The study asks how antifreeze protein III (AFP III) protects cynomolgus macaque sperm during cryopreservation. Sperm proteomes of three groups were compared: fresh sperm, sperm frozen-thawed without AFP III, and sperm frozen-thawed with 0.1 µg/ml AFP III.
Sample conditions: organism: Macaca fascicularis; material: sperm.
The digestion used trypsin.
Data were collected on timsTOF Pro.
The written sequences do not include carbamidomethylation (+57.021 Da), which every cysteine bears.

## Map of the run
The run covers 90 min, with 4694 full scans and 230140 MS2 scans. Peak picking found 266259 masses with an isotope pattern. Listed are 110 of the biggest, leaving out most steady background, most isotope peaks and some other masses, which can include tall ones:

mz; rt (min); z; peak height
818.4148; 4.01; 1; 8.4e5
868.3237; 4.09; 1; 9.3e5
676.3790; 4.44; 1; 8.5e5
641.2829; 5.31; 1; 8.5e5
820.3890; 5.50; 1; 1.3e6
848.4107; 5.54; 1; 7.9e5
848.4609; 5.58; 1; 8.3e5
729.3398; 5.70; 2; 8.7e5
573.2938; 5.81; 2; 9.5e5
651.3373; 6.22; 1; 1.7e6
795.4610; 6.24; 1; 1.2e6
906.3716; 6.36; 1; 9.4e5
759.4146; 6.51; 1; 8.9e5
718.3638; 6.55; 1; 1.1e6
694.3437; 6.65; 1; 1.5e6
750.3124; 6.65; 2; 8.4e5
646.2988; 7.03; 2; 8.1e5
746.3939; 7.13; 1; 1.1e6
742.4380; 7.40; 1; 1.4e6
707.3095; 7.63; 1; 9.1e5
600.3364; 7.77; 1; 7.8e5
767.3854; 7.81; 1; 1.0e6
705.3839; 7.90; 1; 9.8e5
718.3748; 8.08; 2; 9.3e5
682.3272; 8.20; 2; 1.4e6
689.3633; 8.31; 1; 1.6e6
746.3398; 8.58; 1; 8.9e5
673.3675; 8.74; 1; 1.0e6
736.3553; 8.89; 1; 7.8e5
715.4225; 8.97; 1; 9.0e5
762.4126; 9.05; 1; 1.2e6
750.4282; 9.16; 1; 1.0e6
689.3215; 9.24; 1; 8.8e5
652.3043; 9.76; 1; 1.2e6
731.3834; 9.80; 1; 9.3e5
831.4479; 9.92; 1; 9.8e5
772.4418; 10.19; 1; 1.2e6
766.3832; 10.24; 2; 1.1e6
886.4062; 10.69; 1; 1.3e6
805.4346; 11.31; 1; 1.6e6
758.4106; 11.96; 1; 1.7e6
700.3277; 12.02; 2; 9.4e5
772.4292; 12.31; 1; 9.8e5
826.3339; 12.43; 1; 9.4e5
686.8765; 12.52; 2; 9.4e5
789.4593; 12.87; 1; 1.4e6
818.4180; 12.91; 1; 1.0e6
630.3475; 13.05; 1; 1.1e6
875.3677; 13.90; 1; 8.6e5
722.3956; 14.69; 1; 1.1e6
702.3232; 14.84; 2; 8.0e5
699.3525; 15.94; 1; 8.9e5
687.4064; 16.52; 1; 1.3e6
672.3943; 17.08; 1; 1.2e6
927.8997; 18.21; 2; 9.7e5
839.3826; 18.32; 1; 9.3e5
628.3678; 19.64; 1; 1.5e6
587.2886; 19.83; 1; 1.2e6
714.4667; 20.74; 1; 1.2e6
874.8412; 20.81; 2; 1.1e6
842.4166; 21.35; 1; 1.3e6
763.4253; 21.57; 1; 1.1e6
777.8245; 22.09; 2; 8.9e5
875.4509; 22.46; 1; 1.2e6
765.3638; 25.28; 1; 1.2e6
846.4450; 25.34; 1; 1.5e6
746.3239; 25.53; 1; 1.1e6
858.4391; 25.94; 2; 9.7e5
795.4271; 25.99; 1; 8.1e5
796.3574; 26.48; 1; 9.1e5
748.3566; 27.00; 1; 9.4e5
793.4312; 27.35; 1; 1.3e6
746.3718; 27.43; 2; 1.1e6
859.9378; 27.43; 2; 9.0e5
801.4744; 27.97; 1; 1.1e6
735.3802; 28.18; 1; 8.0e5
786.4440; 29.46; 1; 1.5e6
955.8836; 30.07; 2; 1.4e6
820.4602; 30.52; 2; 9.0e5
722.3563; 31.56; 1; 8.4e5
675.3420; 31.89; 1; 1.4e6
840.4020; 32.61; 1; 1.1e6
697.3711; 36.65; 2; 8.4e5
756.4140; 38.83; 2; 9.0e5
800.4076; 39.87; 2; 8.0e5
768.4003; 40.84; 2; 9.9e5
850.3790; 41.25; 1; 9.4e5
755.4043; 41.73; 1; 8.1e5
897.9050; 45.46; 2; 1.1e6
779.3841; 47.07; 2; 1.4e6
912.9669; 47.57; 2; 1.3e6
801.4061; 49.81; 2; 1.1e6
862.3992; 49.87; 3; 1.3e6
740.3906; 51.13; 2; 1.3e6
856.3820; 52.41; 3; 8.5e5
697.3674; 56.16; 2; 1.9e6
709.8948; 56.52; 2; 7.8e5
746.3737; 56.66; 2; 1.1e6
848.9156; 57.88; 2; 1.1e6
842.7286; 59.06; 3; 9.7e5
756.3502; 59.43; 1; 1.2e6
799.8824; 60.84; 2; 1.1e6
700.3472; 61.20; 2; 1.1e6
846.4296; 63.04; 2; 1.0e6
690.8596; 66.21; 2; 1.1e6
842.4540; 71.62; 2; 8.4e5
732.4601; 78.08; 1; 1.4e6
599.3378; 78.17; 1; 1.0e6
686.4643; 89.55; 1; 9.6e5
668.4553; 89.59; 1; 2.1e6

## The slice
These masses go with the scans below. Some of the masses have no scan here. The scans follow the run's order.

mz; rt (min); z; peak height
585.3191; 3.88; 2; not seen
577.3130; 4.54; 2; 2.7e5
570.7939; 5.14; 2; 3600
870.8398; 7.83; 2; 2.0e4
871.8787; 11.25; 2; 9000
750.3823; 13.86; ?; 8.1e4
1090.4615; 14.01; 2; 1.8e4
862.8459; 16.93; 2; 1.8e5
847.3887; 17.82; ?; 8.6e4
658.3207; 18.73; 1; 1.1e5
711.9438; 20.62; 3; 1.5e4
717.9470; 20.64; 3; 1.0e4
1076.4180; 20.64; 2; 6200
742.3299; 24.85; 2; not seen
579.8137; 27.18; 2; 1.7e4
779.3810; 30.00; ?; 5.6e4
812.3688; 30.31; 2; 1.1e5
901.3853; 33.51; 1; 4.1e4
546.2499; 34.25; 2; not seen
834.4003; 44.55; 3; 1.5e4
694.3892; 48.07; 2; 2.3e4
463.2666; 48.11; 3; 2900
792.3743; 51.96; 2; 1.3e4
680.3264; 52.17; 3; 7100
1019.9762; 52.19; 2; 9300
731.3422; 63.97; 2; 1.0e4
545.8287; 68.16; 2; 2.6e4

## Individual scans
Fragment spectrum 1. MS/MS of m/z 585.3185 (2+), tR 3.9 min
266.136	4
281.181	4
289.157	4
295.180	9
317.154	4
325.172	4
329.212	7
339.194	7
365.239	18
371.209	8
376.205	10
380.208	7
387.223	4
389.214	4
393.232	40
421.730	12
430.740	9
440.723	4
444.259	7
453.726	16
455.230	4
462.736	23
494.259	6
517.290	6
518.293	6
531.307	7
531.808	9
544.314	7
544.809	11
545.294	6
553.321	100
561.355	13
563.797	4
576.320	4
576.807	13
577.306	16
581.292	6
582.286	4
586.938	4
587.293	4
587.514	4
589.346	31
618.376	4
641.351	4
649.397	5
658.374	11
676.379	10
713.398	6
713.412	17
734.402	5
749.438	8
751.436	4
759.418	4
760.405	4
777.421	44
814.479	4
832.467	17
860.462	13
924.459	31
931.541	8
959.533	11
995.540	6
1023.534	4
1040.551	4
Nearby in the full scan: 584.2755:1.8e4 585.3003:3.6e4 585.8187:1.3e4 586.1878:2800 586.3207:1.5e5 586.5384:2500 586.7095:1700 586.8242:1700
Interpreted peaks:
  295.180 b_5²⁺
  329.212 y_3-CH4SO
  365.239 a_3
  376.205 b_3-NH3
  380.208 y_7-H2O²⁺
  389.214 b_7²⁺
  393.232 b_3
  453.726 b_8-H2O²⁺
  462.736 b_8²⁺
  494.259 y_4
  517.290 y_5-CH4SO
  553.321 precursor-CH4SO²⁺
  561.355 a_5
  576.320 precursor-H2O²⁺
  576.807 precursor-NH3²⁺
  577.306 precursor-NH3²⁺ isotope
  581.292 y_5
  589.346 b_5
  658.374 b_6-H2O
  676.379 b_6
  713.412 y_7-CH4SO
  749.438 a_7
  759.418 b_7-H2O
  760.405 b_7-NH3
  777.421 b_7
  860.462 b_8-CH4SO
  924.459 b_8
  959.533 b_9-CH4SO
  995.540 y_9-H2O
  1023.534 b_9
Candidate sequences:
1. RVHPVSTM[Oxidation]VK | 0.99

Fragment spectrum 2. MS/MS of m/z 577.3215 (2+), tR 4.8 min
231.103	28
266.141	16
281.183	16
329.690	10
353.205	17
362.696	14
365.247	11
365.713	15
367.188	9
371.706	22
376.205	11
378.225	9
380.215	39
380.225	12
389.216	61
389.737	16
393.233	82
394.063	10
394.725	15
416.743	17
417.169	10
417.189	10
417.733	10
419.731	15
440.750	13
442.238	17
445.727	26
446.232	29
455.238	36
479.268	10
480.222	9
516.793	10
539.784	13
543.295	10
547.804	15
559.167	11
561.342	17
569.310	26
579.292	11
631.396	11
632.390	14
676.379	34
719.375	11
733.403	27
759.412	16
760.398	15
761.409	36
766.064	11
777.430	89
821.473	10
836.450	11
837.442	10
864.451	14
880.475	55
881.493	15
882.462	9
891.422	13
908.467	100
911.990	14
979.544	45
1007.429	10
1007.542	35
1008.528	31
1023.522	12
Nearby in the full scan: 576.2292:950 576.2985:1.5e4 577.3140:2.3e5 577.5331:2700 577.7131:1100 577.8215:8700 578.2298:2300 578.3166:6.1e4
Compared with scan 1, the neutral mass is about 15.99 Da lighter. Shared peaks include that scan's b_3, b_6, b_7 and b_7²⁺. Moved by the same mass: that scan's b_8 to 908.467, b_9 to 1007.542.
Interpreted peaks:
  329.690 b_6-H2O²⁺
  376.205 b_3-NH3
  380.215 b_7-H2O²⁺
  389.216 b_7²⁺
  393.233 b_3
  445.727 b_8-H2O²⁺
  446.232 b_8-NH3²⁺
  676.379 b_6
  759.412 b_7-H2O
  760.398 b_7-NH3
  761.409 y_7
  777.430 b_7
  880.475 y_8-H2O
  908.467 b_8
  979.544 y_9-H2O
  1007.542 b_9
Candidate sequences:
1. RVHPVSTMVK | 0.95

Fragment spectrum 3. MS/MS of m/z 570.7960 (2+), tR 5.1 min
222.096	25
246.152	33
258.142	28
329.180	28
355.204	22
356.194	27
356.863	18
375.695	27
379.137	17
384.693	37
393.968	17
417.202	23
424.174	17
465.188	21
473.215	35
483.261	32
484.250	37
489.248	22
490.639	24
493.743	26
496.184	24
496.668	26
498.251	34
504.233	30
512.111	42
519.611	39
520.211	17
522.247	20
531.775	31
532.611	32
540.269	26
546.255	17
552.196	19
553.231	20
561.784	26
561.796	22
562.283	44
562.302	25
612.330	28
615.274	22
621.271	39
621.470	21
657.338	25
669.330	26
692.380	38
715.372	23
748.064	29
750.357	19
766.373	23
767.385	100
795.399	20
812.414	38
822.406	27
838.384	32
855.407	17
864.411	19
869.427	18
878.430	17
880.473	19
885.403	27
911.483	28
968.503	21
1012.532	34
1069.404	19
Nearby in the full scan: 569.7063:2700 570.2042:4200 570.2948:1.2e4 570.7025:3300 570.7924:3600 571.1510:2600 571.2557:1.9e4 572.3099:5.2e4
Interpreted peaks:
  329.180 b_3
  355.204 y_3
  483.261 y_4
  498.251 y_9-NH3²⁺
  561.796 precursor-H2O²⁺
  562.283 precursor-NH3²⁺
  562.302 precursor-H2O²⁺ isotope
  812.414 y_7
  911.483 y_8
  1012.532 y_9
Candidate sequences:
1. QTVESIQHAK | 0.50

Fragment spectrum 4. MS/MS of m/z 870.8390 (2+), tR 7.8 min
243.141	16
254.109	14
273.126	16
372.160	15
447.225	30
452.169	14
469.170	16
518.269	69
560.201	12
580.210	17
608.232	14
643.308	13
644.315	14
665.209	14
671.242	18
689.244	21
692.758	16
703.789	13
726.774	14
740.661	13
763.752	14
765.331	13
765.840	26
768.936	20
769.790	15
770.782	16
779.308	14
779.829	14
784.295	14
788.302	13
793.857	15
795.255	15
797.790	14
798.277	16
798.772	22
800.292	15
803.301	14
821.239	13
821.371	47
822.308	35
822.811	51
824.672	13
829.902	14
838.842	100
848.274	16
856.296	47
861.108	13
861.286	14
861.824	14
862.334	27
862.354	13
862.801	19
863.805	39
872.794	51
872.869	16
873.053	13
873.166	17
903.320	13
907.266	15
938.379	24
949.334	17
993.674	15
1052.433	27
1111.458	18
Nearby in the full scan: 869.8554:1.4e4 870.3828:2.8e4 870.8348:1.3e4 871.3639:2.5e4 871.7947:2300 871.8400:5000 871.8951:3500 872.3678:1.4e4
Interpreted peaks: none made
Candidate sequences: not identified

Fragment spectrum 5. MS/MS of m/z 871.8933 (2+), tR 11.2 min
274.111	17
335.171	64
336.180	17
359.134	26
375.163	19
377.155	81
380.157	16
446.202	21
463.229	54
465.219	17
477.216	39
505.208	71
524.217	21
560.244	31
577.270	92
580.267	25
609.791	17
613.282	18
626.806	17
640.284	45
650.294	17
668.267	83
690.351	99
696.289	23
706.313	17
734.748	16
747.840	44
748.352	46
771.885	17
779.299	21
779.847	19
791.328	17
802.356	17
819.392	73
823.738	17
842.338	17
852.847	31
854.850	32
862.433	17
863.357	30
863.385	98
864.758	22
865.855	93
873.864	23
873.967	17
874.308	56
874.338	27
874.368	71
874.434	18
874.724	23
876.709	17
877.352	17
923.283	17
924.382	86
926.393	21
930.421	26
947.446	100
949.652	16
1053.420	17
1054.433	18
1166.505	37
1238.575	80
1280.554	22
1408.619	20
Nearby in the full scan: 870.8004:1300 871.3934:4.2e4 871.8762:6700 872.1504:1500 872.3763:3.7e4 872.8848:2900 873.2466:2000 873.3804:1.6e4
Interpreted peaks:
  335.171 y_3
  377.155 b_3
  446.202 y_4-NH3
  463.229 y_4
  465.219 y_8-H2O²⁺
  477.216 a_4
  505.208 b_4
  560.244 y_5-NH3
  577.270 y_5
  668.267 b_5
  690.351 y_6
  696.289 b_11-NH3²⁺
  747.840 y_12²⁺
  779.299 b_6-NH3
  802.356 y_7-NH3
  819.392 y_7
  863.385 precursor-NH3²⁺
  924.382 b_7
  930.421 y_8-NH3
  947.446 y_8
  1053.420 b_8
  1166.505 b_9
  1238.575 y_10
  1280.554 b_10
  1408.619 b_11
Candidate sequences:
1. [Glu->pyro-Glu]-EHQQYQQELNQMGK | 0.55

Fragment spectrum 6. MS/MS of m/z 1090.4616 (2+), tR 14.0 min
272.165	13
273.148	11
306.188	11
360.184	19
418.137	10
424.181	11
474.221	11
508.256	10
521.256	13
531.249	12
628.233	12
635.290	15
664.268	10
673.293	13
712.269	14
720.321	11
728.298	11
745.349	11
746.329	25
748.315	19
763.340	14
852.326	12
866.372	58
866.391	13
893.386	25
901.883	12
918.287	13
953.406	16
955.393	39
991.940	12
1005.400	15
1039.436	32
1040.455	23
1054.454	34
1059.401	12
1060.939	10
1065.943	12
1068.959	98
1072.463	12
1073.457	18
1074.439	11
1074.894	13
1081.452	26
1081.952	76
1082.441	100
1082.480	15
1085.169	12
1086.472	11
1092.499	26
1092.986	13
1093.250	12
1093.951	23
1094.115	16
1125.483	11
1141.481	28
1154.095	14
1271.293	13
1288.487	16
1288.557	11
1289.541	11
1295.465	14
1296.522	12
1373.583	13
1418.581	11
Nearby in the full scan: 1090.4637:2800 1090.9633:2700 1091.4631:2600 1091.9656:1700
Interpreted peaks:
  273.148 b_2
  360.184 b_3
  521.256 y_5
  635.290 y_6
  664.268 b_6
  763.340 b_7
  866.391 y_9
  901.883 y_18-H2O²⁺
  953.406 y_10
  1039.436 b_9
  1054.454 y_11
  1081.452 precursor-H2O²⁺
  1081.952 precursor-NH3²⁺
  1141.481 y_12
  1288.557 y_13
  1296.522 b_12-H2O
Candidate sequences:
1. TK[Carbamyl]SCSGVEFSTSGSSNTDTGK | 0.65
2. [Carbamyl]-TKSCSGVEFSTSGSSNTDTGK | 0.25

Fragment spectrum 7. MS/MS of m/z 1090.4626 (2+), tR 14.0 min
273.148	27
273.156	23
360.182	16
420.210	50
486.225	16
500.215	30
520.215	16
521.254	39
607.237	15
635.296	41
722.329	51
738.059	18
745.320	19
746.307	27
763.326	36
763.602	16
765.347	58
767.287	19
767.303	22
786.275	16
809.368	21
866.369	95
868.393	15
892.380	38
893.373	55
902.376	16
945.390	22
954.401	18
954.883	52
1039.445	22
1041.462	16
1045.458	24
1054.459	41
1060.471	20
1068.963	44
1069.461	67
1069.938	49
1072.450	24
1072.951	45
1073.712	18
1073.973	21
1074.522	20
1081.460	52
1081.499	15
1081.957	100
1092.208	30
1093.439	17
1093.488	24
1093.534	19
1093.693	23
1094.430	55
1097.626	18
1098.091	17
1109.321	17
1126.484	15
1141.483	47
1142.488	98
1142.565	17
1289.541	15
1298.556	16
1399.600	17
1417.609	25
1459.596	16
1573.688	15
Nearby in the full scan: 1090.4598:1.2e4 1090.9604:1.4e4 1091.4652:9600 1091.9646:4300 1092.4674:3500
Interpreted peaks:
  273.156 b_2
  360.182 b_3
  420.210 y_4
  520.215 b_4
  521.254 y_5
  635.296 y_6
  722.329 y_7
  745.320 b_7-H2O
  746.307 b_7-NH3
  763.326 b_7
  809.368 y_8
  866.369 y_9
  892.380 b_8
  902.376 y_18-NH3²⁺
  945.390 y_19-H2O²⁺
  954.401 y_19²⁺
  1039.445 b_9
  1054.459 y_11
  1081.460 precursor-H2O²⁺
  1081.957 precursor-NH3²⁺
  1126.484 b_10
  1141.483 y_12
  1399.600 y_14-H2O
  1417.609 y_14
  1573.688 y_16
Candidate sequences:
1. TK[Carbamyl]SCSGVEFSTSGSSNTDTGK | 0.60
2. [Carbamyl]-TKSCSGVEFSTSGSSNTDTGK | 0.30

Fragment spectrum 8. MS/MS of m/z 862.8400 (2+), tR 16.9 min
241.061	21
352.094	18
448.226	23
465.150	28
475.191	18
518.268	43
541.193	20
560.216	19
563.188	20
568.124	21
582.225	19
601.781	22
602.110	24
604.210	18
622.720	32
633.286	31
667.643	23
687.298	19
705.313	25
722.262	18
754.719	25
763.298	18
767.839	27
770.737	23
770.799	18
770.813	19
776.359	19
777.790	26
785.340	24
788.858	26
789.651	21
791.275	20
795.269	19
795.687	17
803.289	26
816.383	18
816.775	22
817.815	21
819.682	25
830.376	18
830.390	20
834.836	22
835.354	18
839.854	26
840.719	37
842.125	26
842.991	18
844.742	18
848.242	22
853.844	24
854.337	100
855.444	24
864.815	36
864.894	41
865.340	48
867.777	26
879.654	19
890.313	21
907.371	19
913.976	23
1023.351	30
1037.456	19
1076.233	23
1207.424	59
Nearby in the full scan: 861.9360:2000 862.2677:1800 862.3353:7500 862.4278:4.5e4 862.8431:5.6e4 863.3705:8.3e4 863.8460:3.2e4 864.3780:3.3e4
Interpreted peaks:
  518.268 y_4
  560.216 b_5
  633.286 y_5
  687.298 y_6-NH3
  770.813 y_13²⁺
  803.289 b_7
  835.354 y_7
  853.844 precursor-H2O²⁺
  854.337 precursor-NH3²⁺
  890.313 b_8
  1207.424 b_11
Candidate sequences:
1. PSSCQENSMADAWNK | 0.35

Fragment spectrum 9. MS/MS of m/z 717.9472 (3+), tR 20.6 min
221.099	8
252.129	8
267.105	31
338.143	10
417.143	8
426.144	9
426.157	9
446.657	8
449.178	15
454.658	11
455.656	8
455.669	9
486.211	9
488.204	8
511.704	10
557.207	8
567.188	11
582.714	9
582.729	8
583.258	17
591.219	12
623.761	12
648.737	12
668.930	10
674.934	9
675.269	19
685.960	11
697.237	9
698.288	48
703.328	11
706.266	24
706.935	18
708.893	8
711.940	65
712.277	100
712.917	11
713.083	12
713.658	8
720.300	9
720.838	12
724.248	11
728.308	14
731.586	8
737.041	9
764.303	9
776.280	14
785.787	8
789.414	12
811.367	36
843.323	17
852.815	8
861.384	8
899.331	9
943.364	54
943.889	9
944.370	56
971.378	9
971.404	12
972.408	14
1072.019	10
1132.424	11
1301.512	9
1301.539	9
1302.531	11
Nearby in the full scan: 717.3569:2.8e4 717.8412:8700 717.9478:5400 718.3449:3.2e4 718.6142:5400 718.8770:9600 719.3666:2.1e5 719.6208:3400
Interpreted peaks:
  267.105 b_2
  338.143 b_3
  417.143 b_7-H2O²⁺
  426.157 b_7²⁺
  449.178 b_4-H2O
  454.658 b_8²⁺
  486.211 y_7²⁺
  557.207 y_8-H2O²⁺
  583.258 y_4
  591.219 b_10²⁺
  674.934 y_16³⁺
  675.269 y_16³⁺ isotope
  698.288 y_5
  711.940 precursor-H2O³⁺
  712.277 precursor-NH3³⁺
  776.280 b_13-H2O²⁺
  811.367 y_6
  843.323 y_13²⁺
  899.331 y_14-NH3²⁺
  943.364 y_15²⁺
  971.404 y_7
  972.408 y_7 isotope
  1301.539 y_10
  1302.531 y_10 isotope
Candidate sequences:
1. EHAECSHGLCCLDCTFR | 0.99

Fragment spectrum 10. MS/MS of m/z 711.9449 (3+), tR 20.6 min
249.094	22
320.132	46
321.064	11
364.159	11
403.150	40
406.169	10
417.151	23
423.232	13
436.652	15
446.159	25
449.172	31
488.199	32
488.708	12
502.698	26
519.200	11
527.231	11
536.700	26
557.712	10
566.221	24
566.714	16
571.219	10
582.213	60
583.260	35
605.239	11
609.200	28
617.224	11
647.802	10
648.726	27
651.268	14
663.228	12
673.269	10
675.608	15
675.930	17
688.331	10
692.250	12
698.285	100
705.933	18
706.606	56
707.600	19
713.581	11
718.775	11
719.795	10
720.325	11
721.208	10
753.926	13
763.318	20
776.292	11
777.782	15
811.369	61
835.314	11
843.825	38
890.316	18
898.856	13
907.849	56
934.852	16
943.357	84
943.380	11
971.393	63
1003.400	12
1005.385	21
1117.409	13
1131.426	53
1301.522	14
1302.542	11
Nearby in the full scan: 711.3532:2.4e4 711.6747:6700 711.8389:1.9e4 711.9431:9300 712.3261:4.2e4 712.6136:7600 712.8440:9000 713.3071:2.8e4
Compared with scan 9, this peptide measures about 18.01 Da lighter. Shared peaks include scan 9's y_4, y_5, y_6, y_7, y_10 and y_15²⁺. Shifted by that mass, divided by the ion's charge: scan 9's b_2 to 249.094, b_3 to 320.132, b_7²⁺ to 417.151, b_10²⁺ to 582.213.
Interpreted peaks:
  249.094 b_2
  320.132 b_3
  321.064 int. CC
  417.151 b_7²⁺
  423.232 y_3
  436.652 b_8-H2O²⁺
  449.172 b_4
  557.712 y_8-NH3²⁺
  566.221 y_8²⁺
  582.213 b_10²⁺
  583.260 y_4
  609.200 b_5
  651.268 y_10²⁺
  698.285 y_5
  705.933 precursor-H2O³⁺
  718.775 b_12²⁺
  719.795 y_11²⁺
  763.318 y_12²⁺
  776.292 b_13²⁺
  811.369 y_6
  890.316 b_8
  898.856 y_14-H2O²⁺
  907.849 y_14²⁺
  934.852 y_15-NH3²⁺
  943.380 y_15²⁺
  971.393 y_7
  1003.400 b_9
  1131.426 y_8
  1301.522 y_10
Candidate sequences:
1. [Glu->pyro-Glu]-EHAECSHGLCCLDCTFR | 0.70

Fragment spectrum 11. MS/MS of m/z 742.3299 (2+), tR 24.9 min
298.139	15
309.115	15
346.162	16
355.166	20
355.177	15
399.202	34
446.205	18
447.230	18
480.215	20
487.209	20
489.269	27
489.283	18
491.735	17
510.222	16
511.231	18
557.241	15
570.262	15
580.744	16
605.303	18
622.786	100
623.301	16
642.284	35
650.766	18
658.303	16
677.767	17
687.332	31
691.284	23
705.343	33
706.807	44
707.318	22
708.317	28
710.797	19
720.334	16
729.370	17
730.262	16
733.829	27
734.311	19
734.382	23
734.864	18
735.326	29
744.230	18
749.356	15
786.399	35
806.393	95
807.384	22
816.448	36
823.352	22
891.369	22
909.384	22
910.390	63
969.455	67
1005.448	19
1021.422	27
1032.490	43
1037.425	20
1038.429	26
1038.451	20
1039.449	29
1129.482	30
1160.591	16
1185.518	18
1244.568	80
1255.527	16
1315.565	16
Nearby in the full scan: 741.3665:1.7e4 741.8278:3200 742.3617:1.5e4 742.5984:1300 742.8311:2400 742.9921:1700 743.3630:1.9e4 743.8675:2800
Interpreted peaks:
  355.177 b_3
  489.283 y_4
  658.303 y_10²⁺
  687.332 y_6-H2O
  705.343 y_6
  706.807 y_11²⁺
  733.829 precursor-NH3²⁺
  806.393 y_7
  969.455 y_8
  1129.482 y_9
  1315.565 y_10
Candidate sequences:
1. APWCYTTN[Deamidated]SQVR | 0.95

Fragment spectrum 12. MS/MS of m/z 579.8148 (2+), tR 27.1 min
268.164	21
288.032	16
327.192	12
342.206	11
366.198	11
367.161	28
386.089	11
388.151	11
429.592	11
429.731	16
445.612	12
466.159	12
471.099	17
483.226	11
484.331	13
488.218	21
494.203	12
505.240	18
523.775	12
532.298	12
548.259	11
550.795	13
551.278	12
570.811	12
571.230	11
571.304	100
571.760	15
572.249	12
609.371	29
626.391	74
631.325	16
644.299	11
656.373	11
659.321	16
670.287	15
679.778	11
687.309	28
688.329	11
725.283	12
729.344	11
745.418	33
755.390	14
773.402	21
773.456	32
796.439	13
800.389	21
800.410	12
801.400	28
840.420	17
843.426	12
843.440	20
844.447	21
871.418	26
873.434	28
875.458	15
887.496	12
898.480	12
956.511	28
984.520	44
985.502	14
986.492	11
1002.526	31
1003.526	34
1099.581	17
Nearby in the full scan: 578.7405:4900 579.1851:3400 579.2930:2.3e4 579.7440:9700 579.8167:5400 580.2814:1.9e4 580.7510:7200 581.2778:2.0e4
Interpreted peaks:
  268.164 int. PGL
  342.206 y_3-NH3
  570.811 precursor-H2O²⁺
  571.304 precursor-NH3²⁺
  609.371 y_6-NH3
  626.391 y_6
  659.321 a_6
  670.287 b_6-NH3
  687.309 b_6
  773.456 y_7
  800.410 b_7
  843.440 a_8
  844.447 a_8 isotope
  871.418 b_8
  887.496 y_8
  984.520 b_9
  985.502 y_9-NH3
  1002.526 y_9
  1003.526 y_9 isotope
Candidate sequences:
1. RDNFPGLALR | 0.99

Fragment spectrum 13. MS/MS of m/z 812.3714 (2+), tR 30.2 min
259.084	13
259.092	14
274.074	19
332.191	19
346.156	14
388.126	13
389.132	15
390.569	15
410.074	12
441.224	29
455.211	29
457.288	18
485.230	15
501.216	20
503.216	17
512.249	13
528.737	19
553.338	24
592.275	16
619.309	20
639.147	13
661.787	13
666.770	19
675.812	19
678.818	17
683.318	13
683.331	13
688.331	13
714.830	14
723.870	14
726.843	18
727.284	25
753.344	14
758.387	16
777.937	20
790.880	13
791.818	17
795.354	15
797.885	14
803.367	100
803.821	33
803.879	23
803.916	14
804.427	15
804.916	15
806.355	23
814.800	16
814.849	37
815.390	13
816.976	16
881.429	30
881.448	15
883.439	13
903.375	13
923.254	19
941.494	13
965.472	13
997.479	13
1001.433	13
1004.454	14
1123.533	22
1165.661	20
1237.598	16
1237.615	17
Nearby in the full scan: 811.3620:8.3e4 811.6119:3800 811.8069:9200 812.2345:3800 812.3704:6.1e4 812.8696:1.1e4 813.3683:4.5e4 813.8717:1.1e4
Interpreted peaks: none made
Candidate sequences: none found

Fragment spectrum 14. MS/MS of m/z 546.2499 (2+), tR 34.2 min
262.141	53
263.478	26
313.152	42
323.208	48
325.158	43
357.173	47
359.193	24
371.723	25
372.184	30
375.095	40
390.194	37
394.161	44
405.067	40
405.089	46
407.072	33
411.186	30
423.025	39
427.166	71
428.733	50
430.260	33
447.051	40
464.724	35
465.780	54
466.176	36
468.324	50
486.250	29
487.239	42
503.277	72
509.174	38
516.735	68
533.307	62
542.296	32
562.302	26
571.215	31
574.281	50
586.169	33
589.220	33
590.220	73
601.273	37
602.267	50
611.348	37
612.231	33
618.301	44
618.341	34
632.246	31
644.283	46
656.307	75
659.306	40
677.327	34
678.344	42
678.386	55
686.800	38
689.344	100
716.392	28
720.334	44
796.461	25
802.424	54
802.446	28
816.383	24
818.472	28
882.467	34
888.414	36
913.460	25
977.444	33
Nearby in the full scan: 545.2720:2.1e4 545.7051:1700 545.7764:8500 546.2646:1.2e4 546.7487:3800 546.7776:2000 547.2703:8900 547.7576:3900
Interpreted peaks:
  262.141 y_2
  357.173 int. DLQ
  372.184 y_3-H2O
  390.194 y_3
  486.250 y_4-NH3
  503.277 y_4
  571.215 b_5-H2O
  589.220 b_5
  601.273 y_5-NH3
  618.301 y_5
  689.344 y_6
  802.424 y_7
  913.460 y_8-H2O
Candidate sequences:
1. CELADLQDK | 0.99

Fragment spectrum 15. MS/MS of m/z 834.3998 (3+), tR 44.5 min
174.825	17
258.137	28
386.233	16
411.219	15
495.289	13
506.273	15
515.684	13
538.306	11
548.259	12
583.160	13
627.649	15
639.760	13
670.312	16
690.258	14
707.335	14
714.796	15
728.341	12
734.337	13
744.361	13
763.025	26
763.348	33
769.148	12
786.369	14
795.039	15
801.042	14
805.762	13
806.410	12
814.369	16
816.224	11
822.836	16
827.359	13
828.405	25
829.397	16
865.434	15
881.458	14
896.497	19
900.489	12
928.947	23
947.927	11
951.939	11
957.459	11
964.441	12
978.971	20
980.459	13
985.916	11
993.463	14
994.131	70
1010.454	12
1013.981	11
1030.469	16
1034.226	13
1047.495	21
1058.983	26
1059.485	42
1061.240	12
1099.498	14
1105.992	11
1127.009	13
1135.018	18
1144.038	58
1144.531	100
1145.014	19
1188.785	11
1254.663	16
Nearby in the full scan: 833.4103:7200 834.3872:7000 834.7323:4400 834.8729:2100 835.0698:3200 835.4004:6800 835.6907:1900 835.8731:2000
Interpreted peaks:
  506.273 y_9²⁺
  763.025 y_20³⁺
  806.410 y_14²⁺
  828.405 precursor-H2O³⁺
  947.927 b_17-H2O²⁺
  978.971 y_17²⁺
  1058.983 y_18²⁺
  1059.485 y_18²⁺ isotope
  1135.018 y_20-H2O²⁺
  1144.038 y_20²⁺
  1144.531 y_20²⁺ isotope
  1254.663 y_11
Candidate sequences:
1. TLGLCTEDEDLKDDGHIITLDK | 0.90

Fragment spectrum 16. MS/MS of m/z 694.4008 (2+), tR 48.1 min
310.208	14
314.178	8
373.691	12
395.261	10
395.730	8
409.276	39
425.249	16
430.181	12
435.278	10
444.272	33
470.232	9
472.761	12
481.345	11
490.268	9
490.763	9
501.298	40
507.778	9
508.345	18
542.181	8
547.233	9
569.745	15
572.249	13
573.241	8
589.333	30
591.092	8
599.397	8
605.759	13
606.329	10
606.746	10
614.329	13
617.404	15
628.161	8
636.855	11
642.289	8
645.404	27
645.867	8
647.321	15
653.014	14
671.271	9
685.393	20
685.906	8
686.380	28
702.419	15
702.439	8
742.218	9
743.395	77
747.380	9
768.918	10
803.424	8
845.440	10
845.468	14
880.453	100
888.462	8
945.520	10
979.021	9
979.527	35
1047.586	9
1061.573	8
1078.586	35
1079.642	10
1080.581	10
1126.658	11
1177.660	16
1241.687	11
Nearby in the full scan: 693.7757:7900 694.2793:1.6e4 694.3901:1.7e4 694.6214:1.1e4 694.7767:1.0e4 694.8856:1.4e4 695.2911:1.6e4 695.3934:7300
Interpreted peaks:
  310.208 b_3
  409.276 b_4
  444.272 y_4
  472.761 b_11²⁺
  490.268 y_11²⁺
  501.298 y_5
  508.345 b_5
  589.333 y_13²⁺
  617.404 a_6
  645.404 b_6
  645.867 y_14²⁺
  685.393 precursor-H2O²⁺
  686.380 y_8
  702.419 b_7
  743.395 y_9
  880.453 y_10
  979.527 y_11
  1061.573 y_12-NH3
  1078.586 y_12
  1177.660 y_13
  1241.687 b_14
Candidate sequences:
1. PIVVVHGGGAGPISK | 0.99

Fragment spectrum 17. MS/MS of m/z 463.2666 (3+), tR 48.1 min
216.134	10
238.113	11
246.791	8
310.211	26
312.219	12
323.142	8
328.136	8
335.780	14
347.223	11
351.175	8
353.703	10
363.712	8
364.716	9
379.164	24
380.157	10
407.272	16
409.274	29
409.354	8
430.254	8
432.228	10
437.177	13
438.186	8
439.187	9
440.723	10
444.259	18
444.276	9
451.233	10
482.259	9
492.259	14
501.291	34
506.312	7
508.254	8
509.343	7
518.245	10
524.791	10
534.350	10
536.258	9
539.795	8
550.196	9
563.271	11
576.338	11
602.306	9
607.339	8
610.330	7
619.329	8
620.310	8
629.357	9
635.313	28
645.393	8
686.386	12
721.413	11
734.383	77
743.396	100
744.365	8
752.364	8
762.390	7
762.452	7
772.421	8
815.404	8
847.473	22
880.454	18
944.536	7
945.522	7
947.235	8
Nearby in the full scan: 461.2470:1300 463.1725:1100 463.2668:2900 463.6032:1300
Same neutral mass as scan 16, in a different charge state and at about the same time. The peaks in common include that scan's b_3, b_4, b_6, y_4, y_5, y_8, y_9 and y_10.
Interpreted peaks:
  216.134 y_2-H2O
  310.211 b_3
  347.223 y_3
  351.175 int. VHGG
  409.274 b_4
  432.228 y_10-NH3²⁺
  440.723 y_10²⁺
  444.259 b_10²⁺
  444.276 y_4
  501.291 y_5
  539.795 y_12²⁺
  629.357 y_7
  645.393 b_6
  686.386 y_8
  743.396 y_9
  880.454 y_10
  944.536 b_11
Candidate sequences:
1. PIVVVHGGGAGPISK | 0.99

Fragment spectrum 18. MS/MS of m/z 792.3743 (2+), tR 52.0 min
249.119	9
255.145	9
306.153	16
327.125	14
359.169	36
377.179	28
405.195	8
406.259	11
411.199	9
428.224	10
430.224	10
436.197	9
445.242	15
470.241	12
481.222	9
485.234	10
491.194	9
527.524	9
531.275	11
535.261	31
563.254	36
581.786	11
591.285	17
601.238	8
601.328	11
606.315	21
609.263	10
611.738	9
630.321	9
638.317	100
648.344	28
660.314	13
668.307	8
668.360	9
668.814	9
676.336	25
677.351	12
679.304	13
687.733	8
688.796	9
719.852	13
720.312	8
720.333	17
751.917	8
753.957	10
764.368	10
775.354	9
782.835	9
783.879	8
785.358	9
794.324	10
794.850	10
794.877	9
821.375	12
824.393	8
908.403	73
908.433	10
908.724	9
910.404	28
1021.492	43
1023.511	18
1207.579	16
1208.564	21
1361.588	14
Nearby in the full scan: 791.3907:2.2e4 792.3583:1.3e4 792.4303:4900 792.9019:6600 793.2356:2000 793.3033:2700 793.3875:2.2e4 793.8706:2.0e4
Interpreted peaks:
  249.119 b_2
  306.153 y_2
  359.169 b_3-H2O
  377.179 b_3
  411.199 y_7²⁺
  428.224 int. QWI
  535.261 a_4
  563.254 b_4
  591.285 y_5
  648.344 a_5
  668.307 y_11²⁺
  668.814 y_11²⁺ isotope
  676.336 b_5
  720.333 y_6
  821.375 y_7
  908.403 y_8
  1021.492 y_9
  1207.579 y_10
Candidate sequences:
1. FTQWISTEVADMR | 0.99

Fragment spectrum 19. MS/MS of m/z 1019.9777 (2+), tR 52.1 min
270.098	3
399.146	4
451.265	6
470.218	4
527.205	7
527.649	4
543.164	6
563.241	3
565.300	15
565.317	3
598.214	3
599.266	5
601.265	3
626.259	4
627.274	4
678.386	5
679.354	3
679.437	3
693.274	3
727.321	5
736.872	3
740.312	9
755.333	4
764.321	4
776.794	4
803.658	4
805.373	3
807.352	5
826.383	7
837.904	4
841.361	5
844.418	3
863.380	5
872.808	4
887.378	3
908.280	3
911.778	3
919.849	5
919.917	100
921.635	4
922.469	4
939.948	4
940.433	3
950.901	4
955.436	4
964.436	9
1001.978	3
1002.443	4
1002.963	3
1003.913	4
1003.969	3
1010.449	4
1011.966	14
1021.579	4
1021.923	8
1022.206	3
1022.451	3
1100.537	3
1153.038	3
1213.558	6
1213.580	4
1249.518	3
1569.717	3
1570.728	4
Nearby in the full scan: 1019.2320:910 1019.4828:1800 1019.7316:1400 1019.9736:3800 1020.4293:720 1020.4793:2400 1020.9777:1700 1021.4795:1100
Interpreted peaks:
  399.146 int. PGDE
  451.265 y_3
  470.218 b_5
  527.205 int. PGDEQ
  565.317 y_4
  599.266 b_6
  678.386 y_5
  727.321 b_7
  826.383 b_8
  919.917 y_15²⁺
  922.469 y_7-NH3
  940.433 b_9
  1213.580 y_9
  1569.717 y_12
  1570.728 y_12 isotope
Candidate sequences:
1. LSPGDEQVNCFNINYLR | 0.99

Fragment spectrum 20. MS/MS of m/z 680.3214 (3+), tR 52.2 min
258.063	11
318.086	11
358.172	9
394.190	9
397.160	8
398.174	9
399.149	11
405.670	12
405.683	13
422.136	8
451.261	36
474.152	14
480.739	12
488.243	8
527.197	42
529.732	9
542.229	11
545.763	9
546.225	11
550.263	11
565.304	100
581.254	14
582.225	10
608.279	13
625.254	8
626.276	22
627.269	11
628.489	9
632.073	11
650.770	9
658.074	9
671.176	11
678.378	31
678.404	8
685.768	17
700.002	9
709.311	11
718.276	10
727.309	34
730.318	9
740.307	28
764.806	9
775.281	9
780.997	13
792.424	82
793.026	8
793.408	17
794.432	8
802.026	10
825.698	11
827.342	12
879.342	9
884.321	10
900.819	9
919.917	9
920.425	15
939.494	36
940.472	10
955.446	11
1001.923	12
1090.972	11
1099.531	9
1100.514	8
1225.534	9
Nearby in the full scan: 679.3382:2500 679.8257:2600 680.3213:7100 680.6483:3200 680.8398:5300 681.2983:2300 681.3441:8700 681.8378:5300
The same neutral mass as scan 19, in a different charge state and at about the same time. Recurring here: that scan's b_7, y_3, y_4, y_5 and y_15²⁺.
Interpreted peaks:
  399.149 int. PGDE
  451.261 y_3
  550.263 y_8²⁺
  565.304 y_4
  581.254 b_6-H2O
  678.378 y_5
  709.311 b_7-H2O
  727.309 b_7
  792.424 y_6
  919.917 y_15²⁺
  920.425 y_15²⁺ isotope
  939.494 y_7
  1099.531 y_8
Candidate sequences:
1. LSPGDEQVNCFNINYLR | 0.90

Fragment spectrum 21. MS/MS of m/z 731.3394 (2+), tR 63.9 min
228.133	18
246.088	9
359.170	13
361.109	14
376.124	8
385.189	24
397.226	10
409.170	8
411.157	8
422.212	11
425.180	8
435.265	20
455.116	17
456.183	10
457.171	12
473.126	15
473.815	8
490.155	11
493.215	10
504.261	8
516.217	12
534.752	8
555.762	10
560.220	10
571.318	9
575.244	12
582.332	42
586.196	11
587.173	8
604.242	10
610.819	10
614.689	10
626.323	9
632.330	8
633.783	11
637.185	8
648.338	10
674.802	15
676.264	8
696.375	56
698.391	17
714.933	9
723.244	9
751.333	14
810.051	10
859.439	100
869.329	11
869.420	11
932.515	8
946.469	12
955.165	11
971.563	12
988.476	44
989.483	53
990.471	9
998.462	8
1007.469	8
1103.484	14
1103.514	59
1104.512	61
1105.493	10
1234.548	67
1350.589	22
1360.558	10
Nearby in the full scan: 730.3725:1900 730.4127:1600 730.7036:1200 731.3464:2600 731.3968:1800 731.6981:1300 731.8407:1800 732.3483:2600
Interpreted peaks:
  228.133 b_2
  246.088 int. NM
  359.170 b_3
  425.180 int. YNF
  435.265 y_3
  456.183 b_4-H2O
  457.171 b_4-NH3
  490.155 int. NMDE
  582.332 y_4
  674.802 y_10²⁺
  696.375 y_5
  859.439 y_6
  988.476 y_7
  989.483 y_7 isotope
  1103.514 y_8
  1104.512 y_8 isotope
  1234.548 y_9
Candidate sequences:
1. LNMDEYNFFLR | 0.99

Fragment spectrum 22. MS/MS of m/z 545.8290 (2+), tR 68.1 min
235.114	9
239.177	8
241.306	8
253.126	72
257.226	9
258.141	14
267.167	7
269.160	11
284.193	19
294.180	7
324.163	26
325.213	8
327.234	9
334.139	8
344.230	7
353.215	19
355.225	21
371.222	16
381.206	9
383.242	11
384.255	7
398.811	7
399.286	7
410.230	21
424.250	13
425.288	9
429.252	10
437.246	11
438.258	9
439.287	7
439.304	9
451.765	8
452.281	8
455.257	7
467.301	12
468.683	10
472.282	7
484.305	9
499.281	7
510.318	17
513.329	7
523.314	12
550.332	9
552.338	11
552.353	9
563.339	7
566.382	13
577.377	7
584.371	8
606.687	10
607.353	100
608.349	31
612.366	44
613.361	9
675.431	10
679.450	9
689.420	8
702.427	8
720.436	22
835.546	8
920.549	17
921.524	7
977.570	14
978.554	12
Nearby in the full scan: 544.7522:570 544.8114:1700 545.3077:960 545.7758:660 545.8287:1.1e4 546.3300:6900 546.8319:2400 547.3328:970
Interpreted peaks:
  235.114 y_2-H2O
  253.126 y_2
  258.141 b_3
  284.193 int. LLG
  324.163 y_3
  353.215 b_4-H2O
  371.222 b_4
  437.246 y_4
  451.765 y_9-H2O²⁺
  484.305 b_5
  523.314 b_6-H2O
  550.332 y_5
  607.353 y_6
  720.436 y_7
  920.549 y_9
  977.570 y_10
Candidate sequences:
1. IGSLLGLLAPH | 0.99

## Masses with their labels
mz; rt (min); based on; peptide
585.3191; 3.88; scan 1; RVHPVSTM[Oxidation]VK
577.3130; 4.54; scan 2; RVHPVSTMVK
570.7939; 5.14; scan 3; QTVESIQHAK (uncertain)
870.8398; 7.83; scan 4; no label
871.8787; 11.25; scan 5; [Glu->pyro-Glu]-EHQQYQQELNQMGK (uncertain)
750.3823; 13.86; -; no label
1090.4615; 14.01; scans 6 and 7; TK[Carbamyl]SCSGVEFSTSGSSNTDTGK (site uncertain)
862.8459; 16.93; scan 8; PSSCQENSMADAWNK (only a guess)
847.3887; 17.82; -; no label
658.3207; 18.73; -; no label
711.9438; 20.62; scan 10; [Glu->pyro-Glu]-EHAECSHGLCCLDCTFR (uncertain)
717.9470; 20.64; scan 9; EHAECSHGLCCLDCTFR
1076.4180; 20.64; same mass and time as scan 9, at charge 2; EHAECSHGLCCLDCTFR
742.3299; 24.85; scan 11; APWCYTTN[Deamidated]SQVR
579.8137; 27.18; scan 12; RDNFPGLALR
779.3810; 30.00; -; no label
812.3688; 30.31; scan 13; no label
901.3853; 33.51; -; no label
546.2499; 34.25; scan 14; CELADLQDK
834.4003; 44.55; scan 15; TLGLCTEDEDLKDDGHIITLDK
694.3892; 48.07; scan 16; PIVVVHGGGAGPISK
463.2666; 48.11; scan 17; PIVVVHGGGAGPISK
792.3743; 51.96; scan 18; FTQWISTEVADMR
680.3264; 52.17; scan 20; LSPGDEQVNCFNINYLR
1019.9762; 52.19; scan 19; LSPGDEQVNCFNINYLR
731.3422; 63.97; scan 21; LNMDEYNFFLR
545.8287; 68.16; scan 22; IGSLLGLLAPH